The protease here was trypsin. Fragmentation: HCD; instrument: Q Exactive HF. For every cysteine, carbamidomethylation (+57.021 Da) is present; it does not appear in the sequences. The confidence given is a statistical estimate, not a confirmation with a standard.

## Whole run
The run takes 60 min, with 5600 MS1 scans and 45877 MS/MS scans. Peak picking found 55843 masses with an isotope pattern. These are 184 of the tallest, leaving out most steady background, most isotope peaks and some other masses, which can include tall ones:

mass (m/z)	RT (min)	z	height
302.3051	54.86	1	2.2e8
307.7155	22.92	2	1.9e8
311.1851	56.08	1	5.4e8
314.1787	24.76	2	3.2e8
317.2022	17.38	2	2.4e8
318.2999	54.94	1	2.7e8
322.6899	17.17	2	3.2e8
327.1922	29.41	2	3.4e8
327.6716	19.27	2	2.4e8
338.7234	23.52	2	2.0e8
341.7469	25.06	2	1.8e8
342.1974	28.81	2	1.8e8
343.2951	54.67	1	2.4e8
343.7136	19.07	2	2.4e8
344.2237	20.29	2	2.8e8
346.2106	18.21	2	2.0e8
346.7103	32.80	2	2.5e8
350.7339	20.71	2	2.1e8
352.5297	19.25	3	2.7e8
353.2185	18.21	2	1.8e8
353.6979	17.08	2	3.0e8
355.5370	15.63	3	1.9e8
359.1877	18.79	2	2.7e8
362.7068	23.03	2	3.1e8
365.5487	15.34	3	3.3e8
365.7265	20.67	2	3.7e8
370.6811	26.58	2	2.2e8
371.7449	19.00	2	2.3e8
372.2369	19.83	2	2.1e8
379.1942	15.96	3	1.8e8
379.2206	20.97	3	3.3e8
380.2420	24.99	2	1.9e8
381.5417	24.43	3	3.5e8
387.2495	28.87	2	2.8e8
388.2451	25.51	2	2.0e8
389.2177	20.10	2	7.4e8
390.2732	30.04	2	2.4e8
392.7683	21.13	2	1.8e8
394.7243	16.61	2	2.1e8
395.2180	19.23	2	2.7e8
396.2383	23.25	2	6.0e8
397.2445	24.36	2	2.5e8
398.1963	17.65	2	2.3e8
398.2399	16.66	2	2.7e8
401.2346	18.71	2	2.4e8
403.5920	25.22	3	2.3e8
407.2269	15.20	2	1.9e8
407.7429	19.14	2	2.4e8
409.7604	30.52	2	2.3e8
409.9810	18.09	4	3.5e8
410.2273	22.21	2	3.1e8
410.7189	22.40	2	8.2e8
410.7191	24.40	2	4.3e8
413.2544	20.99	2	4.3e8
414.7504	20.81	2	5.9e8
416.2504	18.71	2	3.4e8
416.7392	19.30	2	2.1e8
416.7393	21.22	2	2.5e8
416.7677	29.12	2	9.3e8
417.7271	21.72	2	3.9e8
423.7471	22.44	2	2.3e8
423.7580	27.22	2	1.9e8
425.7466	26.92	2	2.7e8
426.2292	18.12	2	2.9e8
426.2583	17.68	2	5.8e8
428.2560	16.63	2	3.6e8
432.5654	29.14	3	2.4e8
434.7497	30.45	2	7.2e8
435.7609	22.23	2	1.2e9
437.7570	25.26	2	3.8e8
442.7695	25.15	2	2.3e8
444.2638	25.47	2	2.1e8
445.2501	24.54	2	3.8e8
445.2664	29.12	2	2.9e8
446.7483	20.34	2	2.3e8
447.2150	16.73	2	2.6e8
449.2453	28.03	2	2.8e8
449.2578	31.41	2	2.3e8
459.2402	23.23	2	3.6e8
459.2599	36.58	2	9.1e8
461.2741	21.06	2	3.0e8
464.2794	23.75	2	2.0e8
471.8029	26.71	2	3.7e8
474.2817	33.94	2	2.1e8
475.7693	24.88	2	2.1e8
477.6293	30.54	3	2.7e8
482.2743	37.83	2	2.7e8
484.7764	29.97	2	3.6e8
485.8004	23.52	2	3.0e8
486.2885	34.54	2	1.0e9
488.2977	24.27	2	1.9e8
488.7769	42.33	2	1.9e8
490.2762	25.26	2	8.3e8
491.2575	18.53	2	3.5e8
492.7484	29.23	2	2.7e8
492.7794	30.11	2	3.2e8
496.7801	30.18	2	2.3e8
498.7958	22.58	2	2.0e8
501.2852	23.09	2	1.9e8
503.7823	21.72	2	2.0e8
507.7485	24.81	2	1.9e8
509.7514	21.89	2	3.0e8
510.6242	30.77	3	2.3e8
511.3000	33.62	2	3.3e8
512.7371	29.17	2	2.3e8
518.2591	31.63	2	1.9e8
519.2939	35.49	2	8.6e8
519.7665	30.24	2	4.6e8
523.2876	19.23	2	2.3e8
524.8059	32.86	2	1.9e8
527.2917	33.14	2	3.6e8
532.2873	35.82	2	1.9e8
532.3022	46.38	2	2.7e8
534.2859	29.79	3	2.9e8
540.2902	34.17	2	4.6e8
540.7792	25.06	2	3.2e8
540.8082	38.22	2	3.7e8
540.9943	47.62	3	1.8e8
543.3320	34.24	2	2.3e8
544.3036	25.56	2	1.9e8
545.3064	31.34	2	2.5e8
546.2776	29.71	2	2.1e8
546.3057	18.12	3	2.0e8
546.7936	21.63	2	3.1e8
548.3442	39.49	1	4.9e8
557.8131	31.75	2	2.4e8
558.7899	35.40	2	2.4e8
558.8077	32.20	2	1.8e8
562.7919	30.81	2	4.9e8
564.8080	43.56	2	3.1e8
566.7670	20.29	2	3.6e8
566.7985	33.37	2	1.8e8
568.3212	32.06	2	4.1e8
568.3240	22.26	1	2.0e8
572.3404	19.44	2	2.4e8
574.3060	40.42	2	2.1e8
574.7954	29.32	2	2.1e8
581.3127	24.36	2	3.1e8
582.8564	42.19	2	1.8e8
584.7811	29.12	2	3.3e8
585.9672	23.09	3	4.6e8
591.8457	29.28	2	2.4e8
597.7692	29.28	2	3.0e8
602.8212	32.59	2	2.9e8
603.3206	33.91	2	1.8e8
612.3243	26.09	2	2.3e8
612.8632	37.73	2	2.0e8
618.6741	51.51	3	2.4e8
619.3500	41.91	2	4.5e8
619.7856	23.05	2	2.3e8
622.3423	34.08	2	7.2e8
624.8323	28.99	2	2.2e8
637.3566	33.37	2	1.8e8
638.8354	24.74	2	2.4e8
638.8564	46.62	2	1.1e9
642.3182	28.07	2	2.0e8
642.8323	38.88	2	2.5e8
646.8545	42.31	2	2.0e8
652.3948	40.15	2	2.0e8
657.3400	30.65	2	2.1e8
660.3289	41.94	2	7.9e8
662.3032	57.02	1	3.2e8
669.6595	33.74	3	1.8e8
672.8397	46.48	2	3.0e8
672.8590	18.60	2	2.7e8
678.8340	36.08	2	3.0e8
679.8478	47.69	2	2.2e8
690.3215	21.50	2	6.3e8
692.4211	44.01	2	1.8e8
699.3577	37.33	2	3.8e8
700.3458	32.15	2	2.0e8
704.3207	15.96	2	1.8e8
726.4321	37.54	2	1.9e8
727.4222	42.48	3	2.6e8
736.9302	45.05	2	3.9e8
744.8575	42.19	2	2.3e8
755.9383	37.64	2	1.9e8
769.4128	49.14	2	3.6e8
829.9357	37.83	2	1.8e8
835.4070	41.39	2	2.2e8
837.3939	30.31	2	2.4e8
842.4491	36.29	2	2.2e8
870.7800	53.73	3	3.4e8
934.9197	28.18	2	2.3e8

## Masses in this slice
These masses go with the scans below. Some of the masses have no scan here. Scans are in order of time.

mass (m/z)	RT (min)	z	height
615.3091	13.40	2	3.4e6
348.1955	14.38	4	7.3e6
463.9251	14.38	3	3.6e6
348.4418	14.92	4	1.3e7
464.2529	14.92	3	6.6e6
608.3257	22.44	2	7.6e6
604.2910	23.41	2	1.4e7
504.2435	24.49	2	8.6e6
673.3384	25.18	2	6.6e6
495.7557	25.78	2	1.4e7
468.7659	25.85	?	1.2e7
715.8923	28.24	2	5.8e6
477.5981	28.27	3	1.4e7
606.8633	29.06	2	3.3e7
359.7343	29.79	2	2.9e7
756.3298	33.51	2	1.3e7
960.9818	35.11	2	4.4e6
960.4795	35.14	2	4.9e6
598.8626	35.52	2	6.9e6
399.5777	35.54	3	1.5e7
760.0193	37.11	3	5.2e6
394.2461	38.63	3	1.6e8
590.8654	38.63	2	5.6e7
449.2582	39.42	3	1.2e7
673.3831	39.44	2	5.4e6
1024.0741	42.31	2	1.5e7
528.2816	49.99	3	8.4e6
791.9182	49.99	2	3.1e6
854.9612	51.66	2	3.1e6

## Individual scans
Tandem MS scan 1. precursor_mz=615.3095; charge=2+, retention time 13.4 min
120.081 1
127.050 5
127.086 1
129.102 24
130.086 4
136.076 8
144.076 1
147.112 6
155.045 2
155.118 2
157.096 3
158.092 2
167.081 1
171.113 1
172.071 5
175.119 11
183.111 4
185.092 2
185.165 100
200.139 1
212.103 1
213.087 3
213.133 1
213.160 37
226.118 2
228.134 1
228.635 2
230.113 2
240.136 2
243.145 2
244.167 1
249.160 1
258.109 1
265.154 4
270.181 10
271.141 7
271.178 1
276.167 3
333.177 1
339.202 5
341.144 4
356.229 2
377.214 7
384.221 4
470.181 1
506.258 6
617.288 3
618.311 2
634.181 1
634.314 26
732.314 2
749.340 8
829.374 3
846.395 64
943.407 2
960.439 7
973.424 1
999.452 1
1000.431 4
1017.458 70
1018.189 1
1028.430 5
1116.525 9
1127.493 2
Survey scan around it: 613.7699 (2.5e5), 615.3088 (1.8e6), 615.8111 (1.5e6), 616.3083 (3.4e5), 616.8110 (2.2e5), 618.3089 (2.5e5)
Peak annotations:
175.119	y1 +R
276.167	y2 +T
377.214	y3 +T
506.258	y4 +E
634.314	y5 +Q
749.340	y6 +D
846.395	y7 +P
960.439	y8 +N
1017.458	y9 +G
1116.525	y10 +V
213.160	b2 +IV
270.181	b3 +G
384.221	b4 +N
158.092	y1-17
617.288	y5-17
732.314	y6-17
829.374	y7-17
943.407	y8-17
999.452	y9-18
1000.431	y9-17
185.165	a2
356.229	a4
129.102	internal VG-28
144.076	internal GN-28
157.096	internal VG
172.071	internal GN
185.092	internal PD-28
212.103	internal NP
213.087	internal PD
230.113	internal QE-28
258.109	internal QE
271.141	internal VGN
341.144	internal PDQ
Potential peptides:
#1 IVGNPDQETTR - confident, 99%

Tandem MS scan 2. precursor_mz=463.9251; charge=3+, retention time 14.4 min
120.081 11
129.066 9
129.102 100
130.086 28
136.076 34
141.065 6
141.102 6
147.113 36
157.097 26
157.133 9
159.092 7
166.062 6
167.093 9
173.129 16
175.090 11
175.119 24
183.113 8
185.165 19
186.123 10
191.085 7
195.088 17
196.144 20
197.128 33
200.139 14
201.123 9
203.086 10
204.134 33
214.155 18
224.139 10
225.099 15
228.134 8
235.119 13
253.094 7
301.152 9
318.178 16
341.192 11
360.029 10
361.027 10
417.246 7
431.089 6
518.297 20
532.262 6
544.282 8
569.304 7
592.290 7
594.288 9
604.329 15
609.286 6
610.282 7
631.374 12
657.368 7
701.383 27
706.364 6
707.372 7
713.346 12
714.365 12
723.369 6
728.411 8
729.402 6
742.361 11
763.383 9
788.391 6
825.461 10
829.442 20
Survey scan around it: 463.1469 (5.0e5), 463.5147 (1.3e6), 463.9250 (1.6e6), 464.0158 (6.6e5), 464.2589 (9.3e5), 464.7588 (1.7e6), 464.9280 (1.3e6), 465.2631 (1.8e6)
Peak annotations:
147.113	y1 +K
204.134	y2 +G
318.178	y3 +N
417.246	y4 +V
518.297	y5 +T
631.374	y6 +I
825.461	y8 +GH
129.102	y1-18
130.086	y1-17
186.123	y2-18
301.152	y3-17
224.139	b2-18
742.361	b7-17
214.155	a2
Potential peptides:
#1 QLVSHGHITVNGK - confident, 99%

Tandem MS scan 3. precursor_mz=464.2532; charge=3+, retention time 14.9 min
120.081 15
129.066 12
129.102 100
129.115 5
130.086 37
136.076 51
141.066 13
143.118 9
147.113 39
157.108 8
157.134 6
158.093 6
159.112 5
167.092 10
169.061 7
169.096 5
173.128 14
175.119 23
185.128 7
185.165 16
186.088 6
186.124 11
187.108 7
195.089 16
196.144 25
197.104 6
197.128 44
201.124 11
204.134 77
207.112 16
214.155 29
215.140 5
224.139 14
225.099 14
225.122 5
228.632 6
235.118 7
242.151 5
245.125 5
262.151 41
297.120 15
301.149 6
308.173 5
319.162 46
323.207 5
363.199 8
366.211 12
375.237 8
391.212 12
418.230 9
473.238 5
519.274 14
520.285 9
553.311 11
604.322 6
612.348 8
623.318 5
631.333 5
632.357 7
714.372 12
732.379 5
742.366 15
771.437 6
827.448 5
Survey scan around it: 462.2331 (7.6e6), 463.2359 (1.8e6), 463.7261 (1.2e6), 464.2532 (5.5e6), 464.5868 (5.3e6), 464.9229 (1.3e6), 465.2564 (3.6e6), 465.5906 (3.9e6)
Relative to scan 2, this peptide measures about 0.98 Da heavier. Recurring here: that scan's y1 and y2. Shifted by that mass: that scan's y3 to 319.162, y4 to 418.230, y5 to 519.274, y6 to 632.357.
Peak annotations:
147.113	y1 +K
204.134	y2 +G
319.162	y3 +N[+0.9840]
418.230	y4 +V
519.274	y5 +T
632.357	y6 +I
242.151	b2 +QL
129.102	y1-18
130.086	y1-17
186.124	y2-18
187.108	y2-17
301.149	y3-18
308.173	y6-17^2
224.139	b2-18
225.122	b2-17
323.207	b3-18
604.322	b6-18
742.366	b7-17
214.155	a2
Potential peptides:
#1 QLVSHGHITVN[+0.9840]GK - confident, 99%

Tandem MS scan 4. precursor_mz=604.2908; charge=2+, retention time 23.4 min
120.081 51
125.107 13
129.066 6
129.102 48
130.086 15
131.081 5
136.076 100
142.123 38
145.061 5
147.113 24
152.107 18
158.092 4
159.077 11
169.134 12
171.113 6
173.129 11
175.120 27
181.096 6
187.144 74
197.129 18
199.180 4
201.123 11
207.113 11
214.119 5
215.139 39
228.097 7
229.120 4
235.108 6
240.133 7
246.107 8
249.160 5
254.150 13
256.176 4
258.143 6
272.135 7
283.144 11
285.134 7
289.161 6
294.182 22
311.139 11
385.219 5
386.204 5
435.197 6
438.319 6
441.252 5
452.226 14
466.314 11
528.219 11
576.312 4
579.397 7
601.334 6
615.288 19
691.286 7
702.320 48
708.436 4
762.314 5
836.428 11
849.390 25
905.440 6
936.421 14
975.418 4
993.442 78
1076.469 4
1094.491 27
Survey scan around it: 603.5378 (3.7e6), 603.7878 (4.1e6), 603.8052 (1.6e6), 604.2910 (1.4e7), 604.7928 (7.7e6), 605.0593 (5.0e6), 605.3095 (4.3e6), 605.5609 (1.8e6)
Peak annotations:
175.120	y1 +R
289.161	y2 +N
452.226	y3 +Y
615.288	y4 +Y
702.320	y5 +S
849.390	y6 +F
936.421	y7 +S
993.442	y8 +G
1094.491	y9 +T
215.139	b2 +LT
158.092	y1-17
272.135	y2-17
435.197	y3-17
197.129	b2-18
254.150	b3-18
187.144	a2
131.081	internal TG-28
145.061	internal GS
159.077	internal TG
207.113	internal SF-28
228.097	internal TGS-18
235.108	internal SF
246.107	internal TGS
120.081	Imm-F
136.076	Imm-Y
Potential peptides:
#1 LTGSFSYYNR - confident, 99%
Probable co-eluting peptide: RVPILETDETNPTNPYGESKR, charge 4, m/z 604.81; its peaks: b2 256.176, b4 466.314, y5 576.312, b5 579.397, b6 708.436, y7 836.428

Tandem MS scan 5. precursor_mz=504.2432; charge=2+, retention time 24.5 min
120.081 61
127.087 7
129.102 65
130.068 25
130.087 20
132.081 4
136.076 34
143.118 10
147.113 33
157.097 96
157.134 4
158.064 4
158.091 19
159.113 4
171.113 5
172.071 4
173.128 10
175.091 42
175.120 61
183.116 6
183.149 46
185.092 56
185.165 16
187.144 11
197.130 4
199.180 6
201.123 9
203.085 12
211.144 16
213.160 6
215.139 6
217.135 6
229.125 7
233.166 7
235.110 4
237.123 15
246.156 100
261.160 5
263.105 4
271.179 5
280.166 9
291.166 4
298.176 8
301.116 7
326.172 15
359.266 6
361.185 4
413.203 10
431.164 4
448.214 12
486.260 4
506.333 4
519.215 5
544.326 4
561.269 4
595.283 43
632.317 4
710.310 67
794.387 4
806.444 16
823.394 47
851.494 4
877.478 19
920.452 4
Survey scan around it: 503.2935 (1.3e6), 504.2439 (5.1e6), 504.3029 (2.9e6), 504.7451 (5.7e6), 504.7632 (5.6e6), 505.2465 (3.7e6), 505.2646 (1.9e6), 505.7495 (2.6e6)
Peak annotations:
175.120	y1 +R
246.156	y2 +A
361.185	y3 +D
448.214	y4 +S
595.283	y5 +F
710.310	y6 +D
823.394	y7 +L
920.452	y8 +P
185.092	b2 +SP
298.176	b3 +L
413.203	b4 +D
158.091	y1-17
280.166	b3-18
157.097	a2
183.149	internal PL-28
211.144	internal PL
235.110	internal FS
263.105	internal DF
326.172	internal PLD
120.081	Imm-F
Potential peptides:
#1 SPLDFSDAR - confident, 99%

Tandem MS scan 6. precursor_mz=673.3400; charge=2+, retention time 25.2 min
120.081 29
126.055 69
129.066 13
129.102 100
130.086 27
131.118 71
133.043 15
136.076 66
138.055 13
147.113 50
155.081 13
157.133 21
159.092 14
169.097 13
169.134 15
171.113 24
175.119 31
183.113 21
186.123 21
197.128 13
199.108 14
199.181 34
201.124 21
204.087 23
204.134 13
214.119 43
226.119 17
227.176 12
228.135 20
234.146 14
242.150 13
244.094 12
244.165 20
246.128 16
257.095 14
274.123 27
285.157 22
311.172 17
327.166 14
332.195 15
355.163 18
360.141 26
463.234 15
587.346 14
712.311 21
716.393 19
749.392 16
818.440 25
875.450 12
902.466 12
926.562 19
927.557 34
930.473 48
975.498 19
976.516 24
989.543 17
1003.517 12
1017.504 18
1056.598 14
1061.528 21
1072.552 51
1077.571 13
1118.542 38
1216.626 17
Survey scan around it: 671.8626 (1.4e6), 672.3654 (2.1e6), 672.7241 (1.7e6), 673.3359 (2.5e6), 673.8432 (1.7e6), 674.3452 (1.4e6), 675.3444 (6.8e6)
Peak annotations:
147.113	y1 +K
975.498	y9
1072.552	y10 +P
274.123	b2 +LC
129.102	y1-18
130.086	y1-17
246.128	a2
133.043	Imm-C(cam)
Potential peptides:
#1 LCPGAEDLEITK - fairly confident, 90%

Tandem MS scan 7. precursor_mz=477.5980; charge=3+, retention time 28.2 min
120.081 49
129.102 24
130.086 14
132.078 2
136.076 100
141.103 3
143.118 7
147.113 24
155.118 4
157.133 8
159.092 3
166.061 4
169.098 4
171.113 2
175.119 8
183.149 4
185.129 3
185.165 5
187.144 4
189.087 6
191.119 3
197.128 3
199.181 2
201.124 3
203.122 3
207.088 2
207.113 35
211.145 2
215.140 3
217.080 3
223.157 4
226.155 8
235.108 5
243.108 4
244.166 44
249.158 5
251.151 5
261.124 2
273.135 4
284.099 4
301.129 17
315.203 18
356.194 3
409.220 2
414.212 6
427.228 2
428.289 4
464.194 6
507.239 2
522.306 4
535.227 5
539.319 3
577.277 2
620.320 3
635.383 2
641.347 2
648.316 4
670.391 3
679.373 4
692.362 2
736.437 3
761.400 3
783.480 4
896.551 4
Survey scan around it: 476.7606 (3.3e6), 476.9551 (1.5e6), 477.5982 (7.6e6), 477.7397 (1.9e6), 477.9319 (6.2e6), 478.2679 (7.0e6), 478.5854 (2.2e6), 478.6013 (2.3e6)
Peak annotations:
147.113	y1 +K
244.166	y2 +P
315.203	y3 +A
428.289	y4 +I
670.391	y6 +NQ
783.480	y7 +L
896.551	y8 +L
235.108	b2 +AY
535.227	b4 +YH
648.316	b5 +L
761.400	b6 +L
129.102	y1-18
130.086	y1-17
226.155	y2-18
539.319	y5-17
207.113	a2
507.239	a4
620.320	a5
141.103	internal AP-28
157.133	internal IA-28
169.098	internal AP
185.129	internal IA
223.157	internal HL-28
243.108	internal NQ
251.151	internal HL
273.135	internal YH-28
301.129	internal YH
356.194	internal LNQ
414.212	internal YHL
427.228	internal NQIA
464.194	internal YYH
577.277	internal YYHL
136.076	Imm-Y
Potential peptides:
#1 AYYHLLNQIAPK - confident, 99%

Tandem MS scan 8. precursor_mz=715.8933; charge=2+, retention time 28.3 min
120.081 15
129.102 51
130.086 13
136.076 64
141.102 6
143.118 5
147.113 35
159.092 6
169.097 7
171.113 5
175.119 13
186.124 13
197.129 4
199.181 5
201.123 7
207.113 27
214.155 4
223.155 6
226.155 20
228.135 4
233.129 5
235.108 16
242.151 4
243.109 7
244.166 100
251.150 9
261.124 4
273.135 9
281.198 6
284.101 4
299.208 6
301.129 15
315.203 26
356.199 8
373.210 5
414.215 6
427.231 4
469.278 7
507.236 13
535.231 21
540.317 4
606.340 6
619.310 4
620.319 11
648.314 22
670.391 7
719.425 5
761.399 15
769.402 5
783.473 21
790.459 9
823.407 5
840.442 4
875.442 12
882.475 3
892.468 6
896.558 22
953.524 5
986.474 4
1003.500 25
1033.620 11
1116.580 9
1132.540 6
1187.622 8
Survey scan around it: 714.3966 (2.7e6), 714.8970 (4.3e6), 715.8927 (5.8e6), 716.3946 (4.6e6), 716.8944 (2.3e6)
The same neutral mass as scan 7, at another charge and at about the same time. Recurring here: scan 7's b5, b6, y1, y2, y3, y6, y7 and y8.
Peak annotations:
147.113	y1 +K
244.166	y2 +P
315.203	y3 +A
670.391	y6 +NQI
783.473	y7 +L
896.558	y8 +L
1033.620	y9 +H
235.108	b2 +AY
535.231	b4 +YH
648.314	b5 +L
761.399	b6 +L
875.442	b7 +N
1003.500	b8 +Q
1116.580	b9 +I
1187.622	b10 +A
129.102	y1-18
130.086	y1-17
226.155	y2-18
986.474	b8-17
207.113	a2
507.236	a4
620.319	a5
141.102	internal AP-28
169.097	internal AP
214.155	internal QI-28
223.155	internal HL-28
228.135	internal LN
242.151	internal QI
243.109	internal NQ
251.150	internal HL
273.135	internal YH-28
301.129	internal YH
414.215	internal YHL
427.231	internal NQIA
469.278	internal LLNQ
136.076	Imm-Y
Potential peptides:
#1 AYYHLLNQIAPK - confident, 99%

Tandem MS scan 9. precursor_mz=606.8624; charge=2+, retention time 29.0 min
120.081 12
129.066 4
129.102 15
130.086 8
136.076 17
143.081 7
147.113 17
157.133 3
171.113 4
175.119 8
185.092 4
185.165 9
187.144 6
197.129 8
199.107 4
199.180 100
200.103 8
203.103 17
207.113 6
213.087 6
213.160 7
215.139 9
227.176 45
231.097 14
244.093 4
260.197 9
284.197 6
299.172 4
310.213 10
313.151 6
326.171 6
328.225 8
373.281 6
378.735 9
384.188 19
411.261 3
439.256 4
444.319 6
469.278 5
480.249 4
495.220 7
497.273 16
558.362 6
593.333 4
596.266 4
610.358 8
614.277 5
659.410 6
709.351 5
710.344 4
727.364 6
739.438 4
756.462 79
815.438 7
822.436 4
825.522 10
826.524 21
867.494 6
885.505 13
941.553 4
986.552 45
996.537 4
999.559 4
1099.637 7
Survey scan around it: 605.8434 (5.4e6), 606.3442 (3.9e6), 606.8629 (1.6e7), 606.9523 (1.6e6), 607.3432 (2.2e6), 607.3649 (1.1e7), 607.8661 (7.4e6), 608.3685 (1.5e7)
Peak annotations:
147.113	y1 +K
260.197	y2 +L
373.281	y3 +L
444.319	y4 +A
558.362	y5 +N
659.410	y6 +T
756.462	y7 +P
378.735	y7^2
885.505	y8 +E
986.552	y9 +T
1099.637	y10 +L
227.176	b2 +IL
328.225	b3 +T
129.102	y1-18
130.086	y1-17
739.438	y7-17
867.494	y8-18
310.213	b3-18
439.256	b4-18
822.436	b8-18
199.180	a2
171.113	internal PT-28
187.144	internal LT-28
197.129	internal LT-18
199.107	internal PT
203.103	internal TE-28
213.087	internal TE-18
215.139	internal LT
231.097	internal TE
299.172	internal NAL
313.151	internal PTN
384.188	internal PTNA
497.273	internal PTNAL
610.358	internal PTNALL
Potential peptides:
#1 ILTEPTNALLK - confident, 99%

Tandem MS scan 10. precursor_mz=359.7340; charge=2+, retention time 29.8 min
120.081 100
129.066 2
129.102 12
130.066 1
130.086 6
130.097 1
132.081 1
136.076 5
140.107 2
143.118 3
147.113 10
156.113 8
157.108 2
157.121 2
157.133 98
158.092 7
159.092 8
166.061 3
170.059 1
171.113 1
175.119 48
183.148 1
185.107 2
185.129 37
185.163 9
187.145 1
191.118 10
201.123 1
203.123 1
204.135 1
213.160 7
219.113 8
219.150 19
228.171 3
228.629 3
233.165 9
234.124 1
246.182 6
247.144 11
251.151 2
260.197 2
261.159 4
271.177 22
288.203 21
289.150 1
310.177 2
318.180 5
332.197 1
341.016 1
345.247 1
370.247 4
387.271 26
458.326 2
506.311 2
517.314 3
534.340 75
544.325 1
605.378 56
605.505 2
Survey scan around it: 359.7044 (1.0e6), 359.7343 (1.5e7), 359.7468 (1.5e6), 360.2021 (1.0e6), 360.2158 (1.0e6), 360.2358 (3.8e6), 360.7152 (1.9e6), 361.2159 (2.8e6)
Peak annotations: none
Potential peptides: unassigned

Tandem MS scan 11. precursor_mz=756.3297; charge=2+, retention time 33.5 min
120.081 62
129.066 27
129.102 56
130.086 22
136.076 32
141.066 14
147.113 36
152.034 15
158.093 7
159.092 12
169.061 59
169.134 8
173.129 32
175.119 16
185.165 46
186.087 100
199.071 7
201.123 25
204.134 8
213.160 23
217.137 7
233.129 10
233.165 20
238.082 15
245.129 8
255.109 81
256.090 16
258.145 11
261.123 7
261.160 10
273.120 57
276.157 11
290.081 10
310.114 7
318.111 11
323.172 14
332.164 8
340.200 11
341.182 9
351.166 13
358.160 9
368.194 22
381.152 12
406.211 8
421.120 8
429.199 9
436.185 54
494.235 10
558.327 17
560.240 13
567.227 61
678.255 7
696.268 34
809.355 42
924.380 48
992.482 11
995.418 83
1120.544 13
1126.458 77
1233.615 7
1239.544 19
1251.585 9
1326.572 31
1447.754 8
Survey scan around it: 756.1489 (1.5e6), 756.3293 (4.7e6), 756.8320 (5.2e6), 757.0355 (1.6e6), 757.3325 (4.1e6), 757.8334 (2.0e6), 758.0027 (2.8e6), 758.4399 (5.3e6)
Peak annotations:
147.113	y1 +K
276.157	y2 +E
436.185	y3 +C
567.227	y4 +M
696.268	y5 +E
809.355	y6 +L
924.380	y7 +D
995.418	y8 +A
1126.458	y9 +M
1239.544	y10 +L
1326.572	y11 +S
186.087	b2 +GQ
273.120	b3 +S
129.102	y1-18
130.086	y1-17
258.145	y2-18
678.255	y5-18
169.061	b2-17
255.109	b3-18
256.090	b3-17
368.194	b4-18
158.093	a2
173.129	internal SL-28
201.123	internal SL
290.081	internal CE
318.111	internal MAD
332.164	internal SLM
358.160	internal DLE
421.120	internal EMC
429.199	internal ADLE
Potential peptides:
#1 GQSLMADLEMCEK - confident, 99%

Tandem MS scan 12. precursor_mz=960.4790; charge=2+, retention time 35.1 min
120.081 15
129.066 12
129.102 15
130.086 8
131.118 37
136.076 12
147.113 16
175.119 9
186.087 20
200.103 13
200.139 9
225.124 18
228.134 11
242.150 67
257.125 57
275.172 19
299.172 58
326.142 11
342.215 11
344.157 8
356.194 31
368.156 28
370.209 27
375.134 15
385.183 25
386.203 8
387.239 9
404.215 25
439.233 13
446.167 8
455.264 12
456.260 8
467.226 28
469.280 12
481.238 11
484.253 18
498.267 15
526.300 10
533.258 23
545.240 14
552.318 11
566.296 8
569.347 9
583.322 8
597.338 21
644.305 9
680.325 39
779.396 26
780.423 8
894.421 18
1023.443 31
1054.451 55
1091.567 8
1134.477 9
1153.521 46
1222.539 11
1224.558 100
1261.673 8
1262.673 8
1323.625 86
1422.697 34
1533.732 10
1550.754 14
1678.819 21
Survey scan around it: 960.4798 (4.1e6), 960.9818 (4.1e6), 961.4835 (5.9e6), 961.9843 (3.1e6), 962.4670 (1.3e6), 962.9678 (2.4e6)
Peak annotations:
147.113	y1 +K
275.172	y3 +GA
404.215	y4 +E
533.258	y5 +E
680.325	y6 +F
779.396	y7 +V
894.421	y8 +D
1054.451	y9 +C
1153.521	y10 +V
1224.558	y11 +A
1323.625	y12 +V
1422.697	y13 +V
1550.754	y14 +Q
1678.819	y16 +GA
242.150	b2 +IQ
299.172	b3 +G
370.209	b4 +A
498.267	b5 +Q
597.338	b6 +V
129.102	y1-18
130.086	y1-17
200.139	y2-18
386.203	y4-18
1533.732	y14-17
225.124	b2-17
481.238	b5-17
342.215	a4
129.066	internal GA
186.087	internal QG
200.103	internal AQ
228.134	internal QV
257.125	internal QGA
356.194	internal GAQV
375.134	internal VCD
385.183	internal QGAQ
120.081	Imm-F
Potential peptides:
#1 IQGAQVVAVCDVFEEGAK - confident, 99%

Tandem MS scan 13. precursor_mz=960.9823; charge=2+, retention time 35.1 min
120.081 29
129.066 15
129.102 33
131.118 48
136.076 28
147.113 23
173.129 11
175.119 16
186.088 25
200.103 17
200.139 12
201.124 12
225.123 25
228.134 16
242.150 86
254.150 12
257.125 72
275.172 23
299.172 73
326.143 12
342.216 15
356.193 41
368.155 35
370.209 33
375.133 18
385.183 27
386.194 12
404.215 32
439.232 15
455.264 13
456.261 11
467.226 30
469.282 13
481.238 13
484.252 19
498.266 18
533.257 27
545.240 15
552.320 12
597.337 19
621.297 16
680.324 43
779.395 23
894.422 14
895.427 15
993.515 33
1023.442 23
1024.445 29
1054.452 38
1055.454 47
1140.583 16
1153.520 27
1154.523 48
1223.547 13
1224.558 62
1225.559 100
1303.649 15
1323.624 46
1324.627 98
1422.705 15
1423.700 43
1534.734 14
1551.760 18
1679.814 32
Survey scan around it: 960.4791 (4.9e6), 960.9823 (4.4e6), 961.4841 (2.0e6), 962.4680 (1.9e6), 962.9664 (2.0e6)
Peak annotations:
147.113	y1 +K
275.172	y3 +GA
404.215	y4 +E
533.257	y5 +E
680.324	y6 +F
779.395	y7 +V
894.422	y8 +D
1054.452	y9 +C
1153.520	y10 +V
1224.558	y11 +A
1323.624	y12 +V
1422.705	y13 +V
242.150	b2 +IQ
299.172	b3 +G
370.209	b4 +A
498.266	b5 +Q
597.337	b6 +V
129.102	y1-18
200.139	y2-18
201.124	y2-17
895.427	y17-17^2
225.123	b2-17
481.238	b5-17
342.216	a4
257.125	internal QGA
356.193	internal GAQV
375.133	internal VCD
385.183	internal QGAQ
120.081	Imm-F
1055.454	y9 iso1
1154.523	y10 iso1
1225.559	y11 iso1
1324.627	y12 iso1
1423.700	y13 iso1
Potential peptides:
#1 IQGAQVVAVCDVFEEGAK via the M+1 peak - confident, 99%

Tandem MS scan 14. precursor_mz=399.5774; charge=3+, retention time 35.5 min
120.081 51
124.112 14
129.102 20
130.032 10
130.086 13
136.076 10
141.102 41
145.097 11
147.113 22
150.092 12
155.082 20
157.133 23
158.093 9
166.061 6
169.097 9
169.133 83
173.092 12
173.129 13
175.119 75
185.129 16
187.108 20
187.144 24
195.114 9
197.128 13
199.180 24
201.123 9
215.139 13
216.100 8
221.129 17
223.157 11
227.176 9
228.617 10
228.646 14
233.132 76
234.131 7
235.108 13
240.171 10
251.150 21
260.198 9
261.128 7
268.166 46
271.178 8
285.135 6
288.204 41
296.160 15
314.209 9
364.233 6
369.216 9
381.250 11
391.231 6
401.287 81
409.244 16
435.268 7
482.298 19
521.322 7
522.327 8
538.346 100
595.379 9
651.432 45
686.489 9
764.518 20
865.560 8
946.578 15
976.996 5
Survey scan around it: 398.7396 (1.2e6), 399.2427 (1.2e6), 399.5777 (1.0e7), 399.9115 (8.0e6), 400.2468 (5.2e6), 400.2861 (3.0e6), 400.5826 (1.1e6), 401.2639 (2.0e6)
Peak annotations:
175.119	y1 +R
288.204	y2 +L
401.287	y3 +L
538.346	y4 +H
651.432	y5 +I
764.518	y6 +L
865.560	y7 +T
261.128	b2 +M[+15.9949]L
158.093	y1-17
271.178	y2-17
521.322	y4-17
197.128	b2-64
268.166	b3-64
369.216	b4-64
482.298	b5-64
595.379	b6-64
233.132	a2
364.233	internal LIH
Potential peptides:
#1 M[+15.9949]LATLIHLLR - confident, 99%

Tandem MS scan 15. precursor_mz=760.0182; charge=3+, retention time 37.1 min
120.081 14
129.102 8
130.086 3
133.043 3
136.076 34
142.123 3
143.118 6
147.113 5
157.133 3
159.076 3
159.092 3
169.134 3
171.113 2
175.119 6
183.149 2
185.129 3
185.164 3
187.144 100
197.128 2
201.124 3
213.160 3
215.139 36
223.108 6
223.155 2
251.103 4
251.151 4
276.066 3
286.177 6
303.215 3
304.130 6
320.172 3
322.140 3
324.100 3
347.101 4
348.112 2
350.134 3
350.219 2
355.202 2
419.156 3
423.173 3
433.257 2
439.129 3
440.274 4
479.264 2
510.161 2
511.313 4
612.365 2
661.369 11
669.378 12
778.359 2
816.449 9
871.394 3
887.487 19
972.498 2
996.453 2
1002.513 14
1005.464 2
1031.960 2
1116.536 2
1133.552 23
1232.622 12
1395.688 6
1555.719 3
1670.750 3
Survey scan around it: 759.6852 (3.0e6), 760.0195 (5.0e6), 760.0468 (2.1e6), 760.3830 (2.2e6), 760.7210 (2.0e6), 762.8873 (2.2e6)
Peak annotations:
147.113	y1 +K
303.215	y2 +R
440.274	y3 +H
511.313	y4 +A
612.365	y5 +T
669.378	y6 +G
816.449	y7 +F
887.487	y8 +A
1002.513	y9 +D
1133.552	y10 +M
1232.622	y11 +V
1395.688	y12 +Y
1555.719	y13 +C
778.359	y13^2
1670.750	y14 +D
871.394	y15^2 +A
1031.960	y18^2 +ASY
215.139	b2 +TL
286.177	b3 +A
129.102	y1-18
130.086	y1-17
1116.536	y10-17
197.128	b2-18
355.202	b4-18
187.144	a2
157.133	internal LA-28
159.076	internal AS
185.129	internal LA
223.108	internal SY-28
251.103	internal SY
276.066	internal DC
304.130	internal ASY-18
322.140	internal ASY
324.100	internal CY
347.101	internal ADC
350.134	internal YAD
423.173	internal CYV
439.129	internal DCY
120.081	Imm-F
133.043	Imm-C(cam)
136.076	Imm-Y
Potential peptides:
#1 TLASYADCYVMDAFGTAHRK via the M+1 peak - confident, 99%

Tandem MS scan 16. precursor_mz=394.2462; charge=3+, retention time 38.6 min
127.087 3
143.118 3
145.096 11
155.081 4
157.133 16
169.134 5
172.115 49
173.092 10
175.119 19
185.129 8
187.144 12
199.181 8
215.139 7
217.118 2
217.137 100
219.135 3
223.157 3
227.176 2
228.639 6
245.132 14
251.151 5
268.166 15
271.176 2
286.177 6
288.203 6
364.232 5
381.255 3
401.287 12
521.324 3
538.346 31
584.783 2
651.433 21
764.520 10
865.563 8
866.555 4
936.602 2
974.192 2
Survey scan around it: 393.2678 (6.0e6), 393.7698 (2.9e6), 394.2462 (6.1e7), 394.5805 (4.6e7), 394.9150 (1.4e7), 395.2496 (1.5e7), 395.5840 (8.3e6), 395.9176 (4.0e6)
Relative to scan 14, this peptide measures about 15.99 Da lighter. Recurring here: scan 14's y1, y2, y3, y4, y5, y6 and y7. Shifted by that mass: scan 14's b2 to 245.132.
Peak annotations:
175.119	y1 +R
288.203	y2 +L
401.287	y3 +L
538.346	y4 +H
651.433	y5 +I
764.520	y6 +L
865.563	y7 +T
936.602	y8 +A
245.132	b2 +ML
271.176	y2-17
521.324	y4-17
217.137	a2
145.096	internal AT-28
155.081	internal AT-18
157.133	internal LA-28
173.092	internal AT
185.129	internal LA
187.144	internal TL-28
199.181	internal LI-28
215.139	internal TL
223.157	internal IH-28
227.176	internal LI
251.151	internal IH
268.166	internal LAT-18
286.177	internal LAT
364.232	internal LIH
Potential peptides:
#1 MLATLIHLLR - confident, 99%

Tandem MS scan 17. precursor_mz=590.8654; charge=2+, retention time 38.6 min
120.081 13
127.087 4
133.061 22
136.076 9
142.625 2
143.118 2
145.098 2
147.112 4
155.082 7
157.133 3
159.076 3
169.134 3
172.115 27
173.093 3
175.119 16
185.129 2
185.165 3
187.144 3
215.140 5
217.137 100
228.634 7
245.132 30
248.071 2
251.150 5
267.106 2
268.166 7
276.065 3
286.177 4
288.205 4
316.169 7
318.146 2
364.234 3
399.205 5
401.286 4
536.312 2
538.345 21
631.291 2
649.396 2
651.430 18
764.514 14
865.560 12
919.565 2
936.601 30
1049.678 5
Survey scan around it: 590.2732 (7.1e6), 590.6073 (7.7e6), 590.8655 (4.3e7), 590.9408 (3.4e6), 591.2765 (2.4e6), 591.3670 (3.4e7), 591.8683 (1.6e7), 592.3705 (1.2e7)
Same neutral mass as scan 16, in a different charge state and at about the same time. Shared peaks include scan 16's y1, y2, y3, y4, y5, y6, y7 and y8.
Peak annotations:
175.119	y1 +R
288.205	y2 +L
401.286	y3 +L
538.345	y4 +H
651.430	y5 +I
764.514	y6 +L
865.560	y7 +T
936.601	y8 +A
1049.678	y9 +L
245.132	b2 +ML
316.169	b3 +A
919.565	y8-17
399.205	b4-18
217.137	a2
145.098	internal AT-28
155.082	internal AT-18
157.133	internal LA-28
173.093	internal AT
185.129	internal LA
187.144	internal TL-28
215.140	internal TL
251.150	internal IH
268.166	internal LAT-18
286.177	internal LAT
364.234	internal LIH
Potential peptides:
#1 MLATLIHLLR - confident, 99%

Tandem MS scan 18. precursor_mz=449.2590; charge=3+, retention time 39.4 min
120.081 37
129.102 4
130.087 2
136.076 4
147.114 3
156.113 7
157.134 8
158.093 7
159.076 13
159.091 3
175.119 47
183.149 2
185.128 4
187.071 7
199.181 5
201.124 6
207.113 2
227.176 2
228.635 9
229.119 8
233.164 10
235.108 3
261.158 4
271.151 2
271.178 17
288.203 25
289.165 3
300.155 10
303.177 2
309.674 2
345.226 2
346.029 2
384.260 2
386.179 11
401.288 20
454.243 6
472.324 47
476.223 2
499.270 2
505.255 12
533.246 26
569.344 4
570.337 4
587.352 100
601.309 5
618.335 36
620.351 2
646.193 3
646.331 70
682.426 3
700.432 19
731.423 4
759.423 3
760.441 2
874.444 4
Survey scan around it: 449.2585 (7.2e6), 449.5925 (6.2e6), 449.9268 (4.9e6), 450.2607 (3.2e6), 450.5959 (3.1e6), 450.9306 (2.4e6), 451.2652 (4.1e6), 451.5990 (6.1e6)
Peak annotations:
175.119	y1 +R
288.203	y2 +L
401.288	y3 +I
472.324	y4 +A
587.352	y5 +D
700.432	y6 +I
271.151	b3 +GGR
386.179	b4 +D
533.246	b5 +F
646.331	b6 +L
874.444	b8 +ID
158.093	y1-17
271.178	y2-17
384.260	y3-17
569.344	y5-18
682.426	y6-18
505.255	a5
618.335	a6
157.134	internal AI-28
159.076	internal DA-28
185.128	internal AI
187.071	internal DA
199.181	internal LI-28
201.124	internal ID-28
227.176	internal LI
229.119	internal ID
233.164	internal FL-28
261.158	internal FL
300.155	internal IDA
476.223	internal GRDF
120.081	Imm-F
Potential peptides:
#1 GGRDFLIDAILR - confident, 99%

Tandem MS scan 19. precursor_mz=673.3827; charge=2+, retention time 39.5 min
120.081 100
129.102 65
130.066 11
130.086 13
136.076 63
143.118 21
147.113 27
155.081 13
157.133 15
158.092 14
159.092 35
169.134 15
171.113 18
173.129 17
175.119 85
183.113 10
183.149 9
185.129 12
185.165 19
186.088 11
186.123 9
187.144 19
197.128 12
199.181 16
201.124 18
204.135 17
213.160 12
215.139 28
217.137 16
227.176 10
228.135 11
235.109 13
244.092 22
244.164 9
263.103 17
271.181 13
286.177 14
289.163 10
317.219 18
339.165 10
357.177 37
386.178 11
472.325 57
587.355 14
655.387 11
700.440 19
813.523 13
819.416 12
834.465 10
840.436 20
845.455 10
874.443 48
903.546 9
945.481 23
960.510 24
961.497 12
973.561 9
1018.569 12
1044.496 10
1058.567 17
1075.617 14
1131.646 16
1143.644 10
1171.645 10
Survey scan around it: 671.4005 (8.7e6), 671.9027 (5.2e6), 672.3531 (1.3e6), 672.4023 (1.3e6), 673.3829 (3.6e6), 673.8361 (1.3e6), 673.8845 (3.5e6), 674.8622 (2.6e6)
Same neutral mass as scan 18, at another charge and at about the same time. Shared peaks include that scan's b4, b8, y1, y4, y5 and y6.
Peak annotations:
175.119	y1 +R
472.325	y4 +AIL
587.355	y5 +D
700.440	y6 +I
813.523	y7 +L
1075.617	y9 +DF
386.178	b4
874.443	b8
945.481	b9 +A
1058.567	b10 +I
1171.645	b11 +L
158.092	y1-17
271.181	y2-17
120.081	Imm-F
Potential peptides:
#1 GGRDFLIDAILR - confident, 99%

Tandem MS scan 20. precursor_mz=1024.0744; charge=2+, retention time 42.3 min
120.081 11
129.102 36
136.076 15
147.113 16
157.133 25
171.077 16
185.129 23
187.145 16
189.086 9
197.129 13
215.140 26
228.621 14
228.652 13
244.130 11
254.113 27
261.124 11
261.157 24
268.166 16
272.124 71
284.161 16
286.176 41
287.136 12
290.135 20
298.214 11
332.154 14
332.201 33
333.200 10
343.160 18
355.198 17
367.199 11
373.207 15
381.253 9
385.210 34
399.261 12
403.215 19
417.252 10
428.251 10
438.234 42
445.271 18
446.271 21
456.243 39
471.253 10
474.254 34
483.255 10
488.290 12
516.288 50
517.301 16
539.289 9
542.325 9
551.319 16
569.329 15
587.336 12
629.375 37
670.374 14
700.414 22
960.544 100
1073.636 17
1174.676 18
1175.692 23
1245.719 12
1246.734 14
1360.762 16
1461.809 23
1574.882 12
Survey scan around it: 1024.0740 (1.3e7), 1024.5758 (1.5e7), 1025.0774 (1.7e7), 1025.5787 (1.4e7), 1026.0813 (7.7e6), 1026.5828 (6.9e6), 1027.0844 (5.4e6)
Peak annotations:
147.113	y1 +K
261.157	y2 +N
445.271	y4 +IA
960.544	y9
1073.636	y10 +L
1174.676	y11 +T
1245.719	y12 +A
189.086	b2 +TS
290.135	b3 +T
403.215	b4 +L
474.254	b5 +A
587.336	b6 +L
129.102	y1-18
244.130	y2-17
428.251	y4-17
171.077	b2-18
272.124	b3-18
385.210	b4-18
456.243	b5-18
569.329	b6-18
670.374	b7-18
268.166	internal TLA-18
286.176	internal TLA
287.136	internal TNA
298.214	internal LAL
373.207	internal STLA
399.261	internal TLAL
136.076	Imm-Y
Potential peptides:
#1 TSTLALTNATLPYALAIANK - confident, 99%

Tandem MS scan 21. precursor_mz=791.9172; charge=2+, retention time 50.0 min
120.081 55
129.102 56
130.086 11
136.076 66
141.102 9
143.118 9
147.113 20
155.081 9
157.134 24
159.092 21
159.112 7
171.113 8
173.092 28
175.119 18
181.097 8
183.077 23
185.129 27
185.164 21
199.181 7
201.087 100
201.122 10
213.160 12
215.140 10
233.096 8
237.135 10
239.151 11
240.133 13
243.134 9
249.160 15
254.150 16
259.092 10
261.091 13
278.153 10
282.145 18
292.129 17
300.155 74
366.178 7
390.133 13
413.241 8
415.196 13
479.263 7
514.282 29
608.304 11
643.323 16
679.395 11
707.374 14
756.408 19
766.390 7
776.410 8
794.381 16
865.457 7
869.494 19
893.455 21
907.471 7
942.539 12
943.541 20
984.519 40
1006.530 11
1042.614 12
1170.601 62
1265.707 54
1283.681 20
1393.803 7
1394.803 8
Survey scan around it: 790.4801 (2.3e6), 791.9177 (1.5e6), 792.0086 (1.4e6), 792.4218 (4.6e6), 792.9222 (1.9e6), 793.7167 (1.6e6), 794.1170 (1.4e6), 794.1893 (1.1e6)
Peak annotations:
147.113	y1 +K
278.153	y2 +M
514.282	y4 +HV
643.323	y5 +E
756.408	y6 +L
869.494	y7 +I
984.519	y8 +D
1170.601	y9 +W
1283.681	y10 +I
201.087	b2 +EA
300.155	b3 +V
413.241	b4 +I
129.102	y1-18
130.086	y1-17
183.077	b2-18
282.145	b3-18
173.092	a2
143.118	internal AV-28
171.113	internal AV
185.164	internal VI-28
213.160	internal VI
215.140	internal LE-28
237.135	internal HV
243.134	internal LE
366.178	internal EHV
415.196	internal IWD
479.263	internal LEHV
159.092	Imm-W
Potential peptides:
#1 EAVIWDILEHVMK - confident, 99%

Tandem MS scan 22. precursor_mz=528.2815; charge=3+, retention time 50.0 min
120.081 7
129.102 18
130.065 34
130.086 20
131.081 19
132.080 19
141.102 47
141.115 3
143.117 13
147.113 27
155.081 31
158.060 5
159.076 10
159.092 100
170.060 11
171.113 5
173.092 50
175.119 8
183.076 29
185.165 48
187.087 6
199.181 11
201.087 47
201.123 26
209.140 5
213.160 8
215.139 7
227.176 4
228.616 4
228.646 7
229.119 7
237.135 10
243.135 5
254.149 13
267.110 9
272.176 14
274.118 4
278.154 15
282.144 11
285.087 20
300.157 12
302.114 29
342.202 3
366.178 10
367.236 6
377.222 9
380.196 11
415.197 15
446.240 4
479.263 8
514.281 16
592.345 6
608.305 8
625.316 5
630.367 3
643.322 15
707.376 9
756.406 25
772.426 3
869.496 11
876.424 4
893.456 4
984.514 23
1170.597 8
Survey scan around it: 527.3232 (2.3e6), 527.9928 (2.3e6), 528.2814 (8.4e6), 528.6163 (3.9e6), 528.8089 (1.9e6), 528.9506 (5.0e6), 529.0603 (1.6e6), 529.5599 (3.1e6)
Same neutral mass as scan 21, at another charge and at about the same time. The peaks in common include that scan's y1, y2, y4, y5, y6, y7, y8 and y9.
Peak annotations:
147.113	y1 +K
278.154	y2 +M
377.222	y3 +V
514.281	y4 +H
643.322	y5 +E
756.406	y6 +L
869.496	y7 +I
984.514	y8 +D
1170.597	y9 +W
201.087	b2 +EA
300.157	b3 +V
129.102	y1-18
130.086	y1-17
625.316	y5-18
183.076	b2-18
282.144	b3-18
173.092	a2
143.117	internal AV-28
171.113	internal AV
185.165	internal VI-28
199.181	internal IL-28
201.123	internal DI-28
209.140	internal HV-28
213.160	internal VI
215.139	internal LE-28
227.176	internal IL
229.119	internal DI
237.135	internal HV
243.135	internal LE
267.110	internal EH
274.118	internal WD-28
302.114	internal WD
342.202	internal DIL
366.178	internal EHV
380.196	internal LEH
415.197	internal IWD
479.263	internal LEHV
159.092	Imm-W
Potential peptides:
#1 EAVIWDILEHVMK - confident, 99%

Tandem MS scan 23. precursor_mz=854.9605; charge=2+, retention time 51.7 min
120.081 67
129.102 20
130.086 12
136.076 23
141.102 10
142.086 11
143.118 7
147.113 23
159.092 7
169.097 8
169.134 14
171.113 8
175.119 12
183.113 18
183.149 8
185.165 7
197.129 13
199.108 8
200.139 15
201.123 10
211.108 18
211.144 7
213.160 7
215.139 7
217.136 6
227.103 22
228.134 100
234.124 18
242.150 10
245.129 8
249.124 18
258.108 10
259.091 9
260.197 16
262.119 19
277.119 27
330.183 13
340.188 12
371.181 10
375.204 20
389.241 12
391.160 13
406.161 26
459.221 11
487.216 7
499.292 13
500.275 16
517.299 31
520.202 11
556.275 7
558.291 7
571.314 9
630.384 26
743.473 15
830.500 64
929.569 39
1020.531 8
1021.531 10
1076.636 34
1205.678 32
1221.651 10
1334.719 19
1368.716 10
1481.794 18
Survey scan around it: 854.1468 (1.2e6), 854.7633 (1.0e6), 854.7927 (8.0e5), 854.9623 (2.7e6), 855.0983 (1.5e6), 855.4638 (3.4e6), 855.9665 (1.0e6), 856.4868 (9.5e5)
Peak annotations:
147.113	y1 +K
260.197	y2 +L
389.241	y3 +E
517.299	y4 +Q
630.384	y5 +I
743.473	y6 +L
830.500	y7 +S
929.569	y8 +V
1076.636	y9 +F
1205.678	y10 +E
1334.719	y11 +E
1481.794	y12 +F
228.134	b2 +IN
375.204	b3 +F
129.102	y1-18
130.086	y1-17
499.292	y4-18
500.275	y4-17
211.108	b2-17
487.216	b4-17
200.139	a2
183.113	internal SL-18
201.123	internal SL
234.124	internal NF-28
242.150	internal IQ
249.124	internal FE-28
258.108	internal QE
259.091	internal EE
262.119	internal NF
277.119	internal FE
391.160	internal NFE
406.161	internal FEE
520.202	internal NFEE
120.081	Imm-F
Potential peptides:
#1 INFEEFVSLIQELK - confident, 99%

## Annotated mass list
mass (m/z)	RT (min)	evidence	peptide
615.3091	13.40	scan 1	IVGNPDQETTR
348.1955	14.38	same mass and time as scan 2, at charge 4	QLVSHGHITVNGK
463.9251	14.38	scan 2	QLVSHGHITVNGK
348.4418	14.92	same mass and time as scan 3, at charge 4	QLVSHGHITVN[+0.9840]GK
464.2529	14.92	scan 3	QLVSHGHITVN[+0.9840]GK
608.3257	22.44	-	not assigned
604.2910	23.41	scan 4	LTGSFSYYNR
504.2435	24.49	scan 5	SPLDFSDAR
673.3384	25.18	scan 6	LCPGAEDLEITK
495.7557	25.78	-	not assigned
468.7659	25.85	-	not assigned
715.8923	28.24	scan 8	AYYHLLNQIAPK
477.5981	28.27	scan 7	AYYHLLNQIAPK
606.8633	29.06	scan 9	ILTEPTNALLK
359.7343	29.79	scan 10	not assigned
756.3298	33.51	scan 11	GQSLMADLEMCEK
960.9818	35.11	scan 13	IQGAQVVAVCDVFEEGAK via the M+1 peak
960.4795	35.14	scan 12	IQGAQVVAVCDVFEEGAK
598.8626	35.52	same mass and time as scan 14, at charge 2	M[+15.9949]LATLIHLLR
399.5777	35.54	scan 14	M[+15.9949]LATLIHLLR
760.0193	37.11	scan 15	TLASYADCYVMDAFGTAHRK via the M+1 peak
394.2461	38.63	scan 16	MLATLIHLLR
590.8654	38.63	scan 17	MLATLIHLLR
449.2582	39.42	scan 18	GGRDFLIDAILR
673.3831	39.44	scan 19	GGRDFLIDAILR
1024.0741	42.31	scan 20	TSTLALTNATLPYALAIANK
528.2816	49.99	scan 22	EAVIWDILEHVMK
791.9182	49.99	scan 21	EAVIWDILEHVMK
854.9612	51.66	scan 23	INFEEFVSLIQELK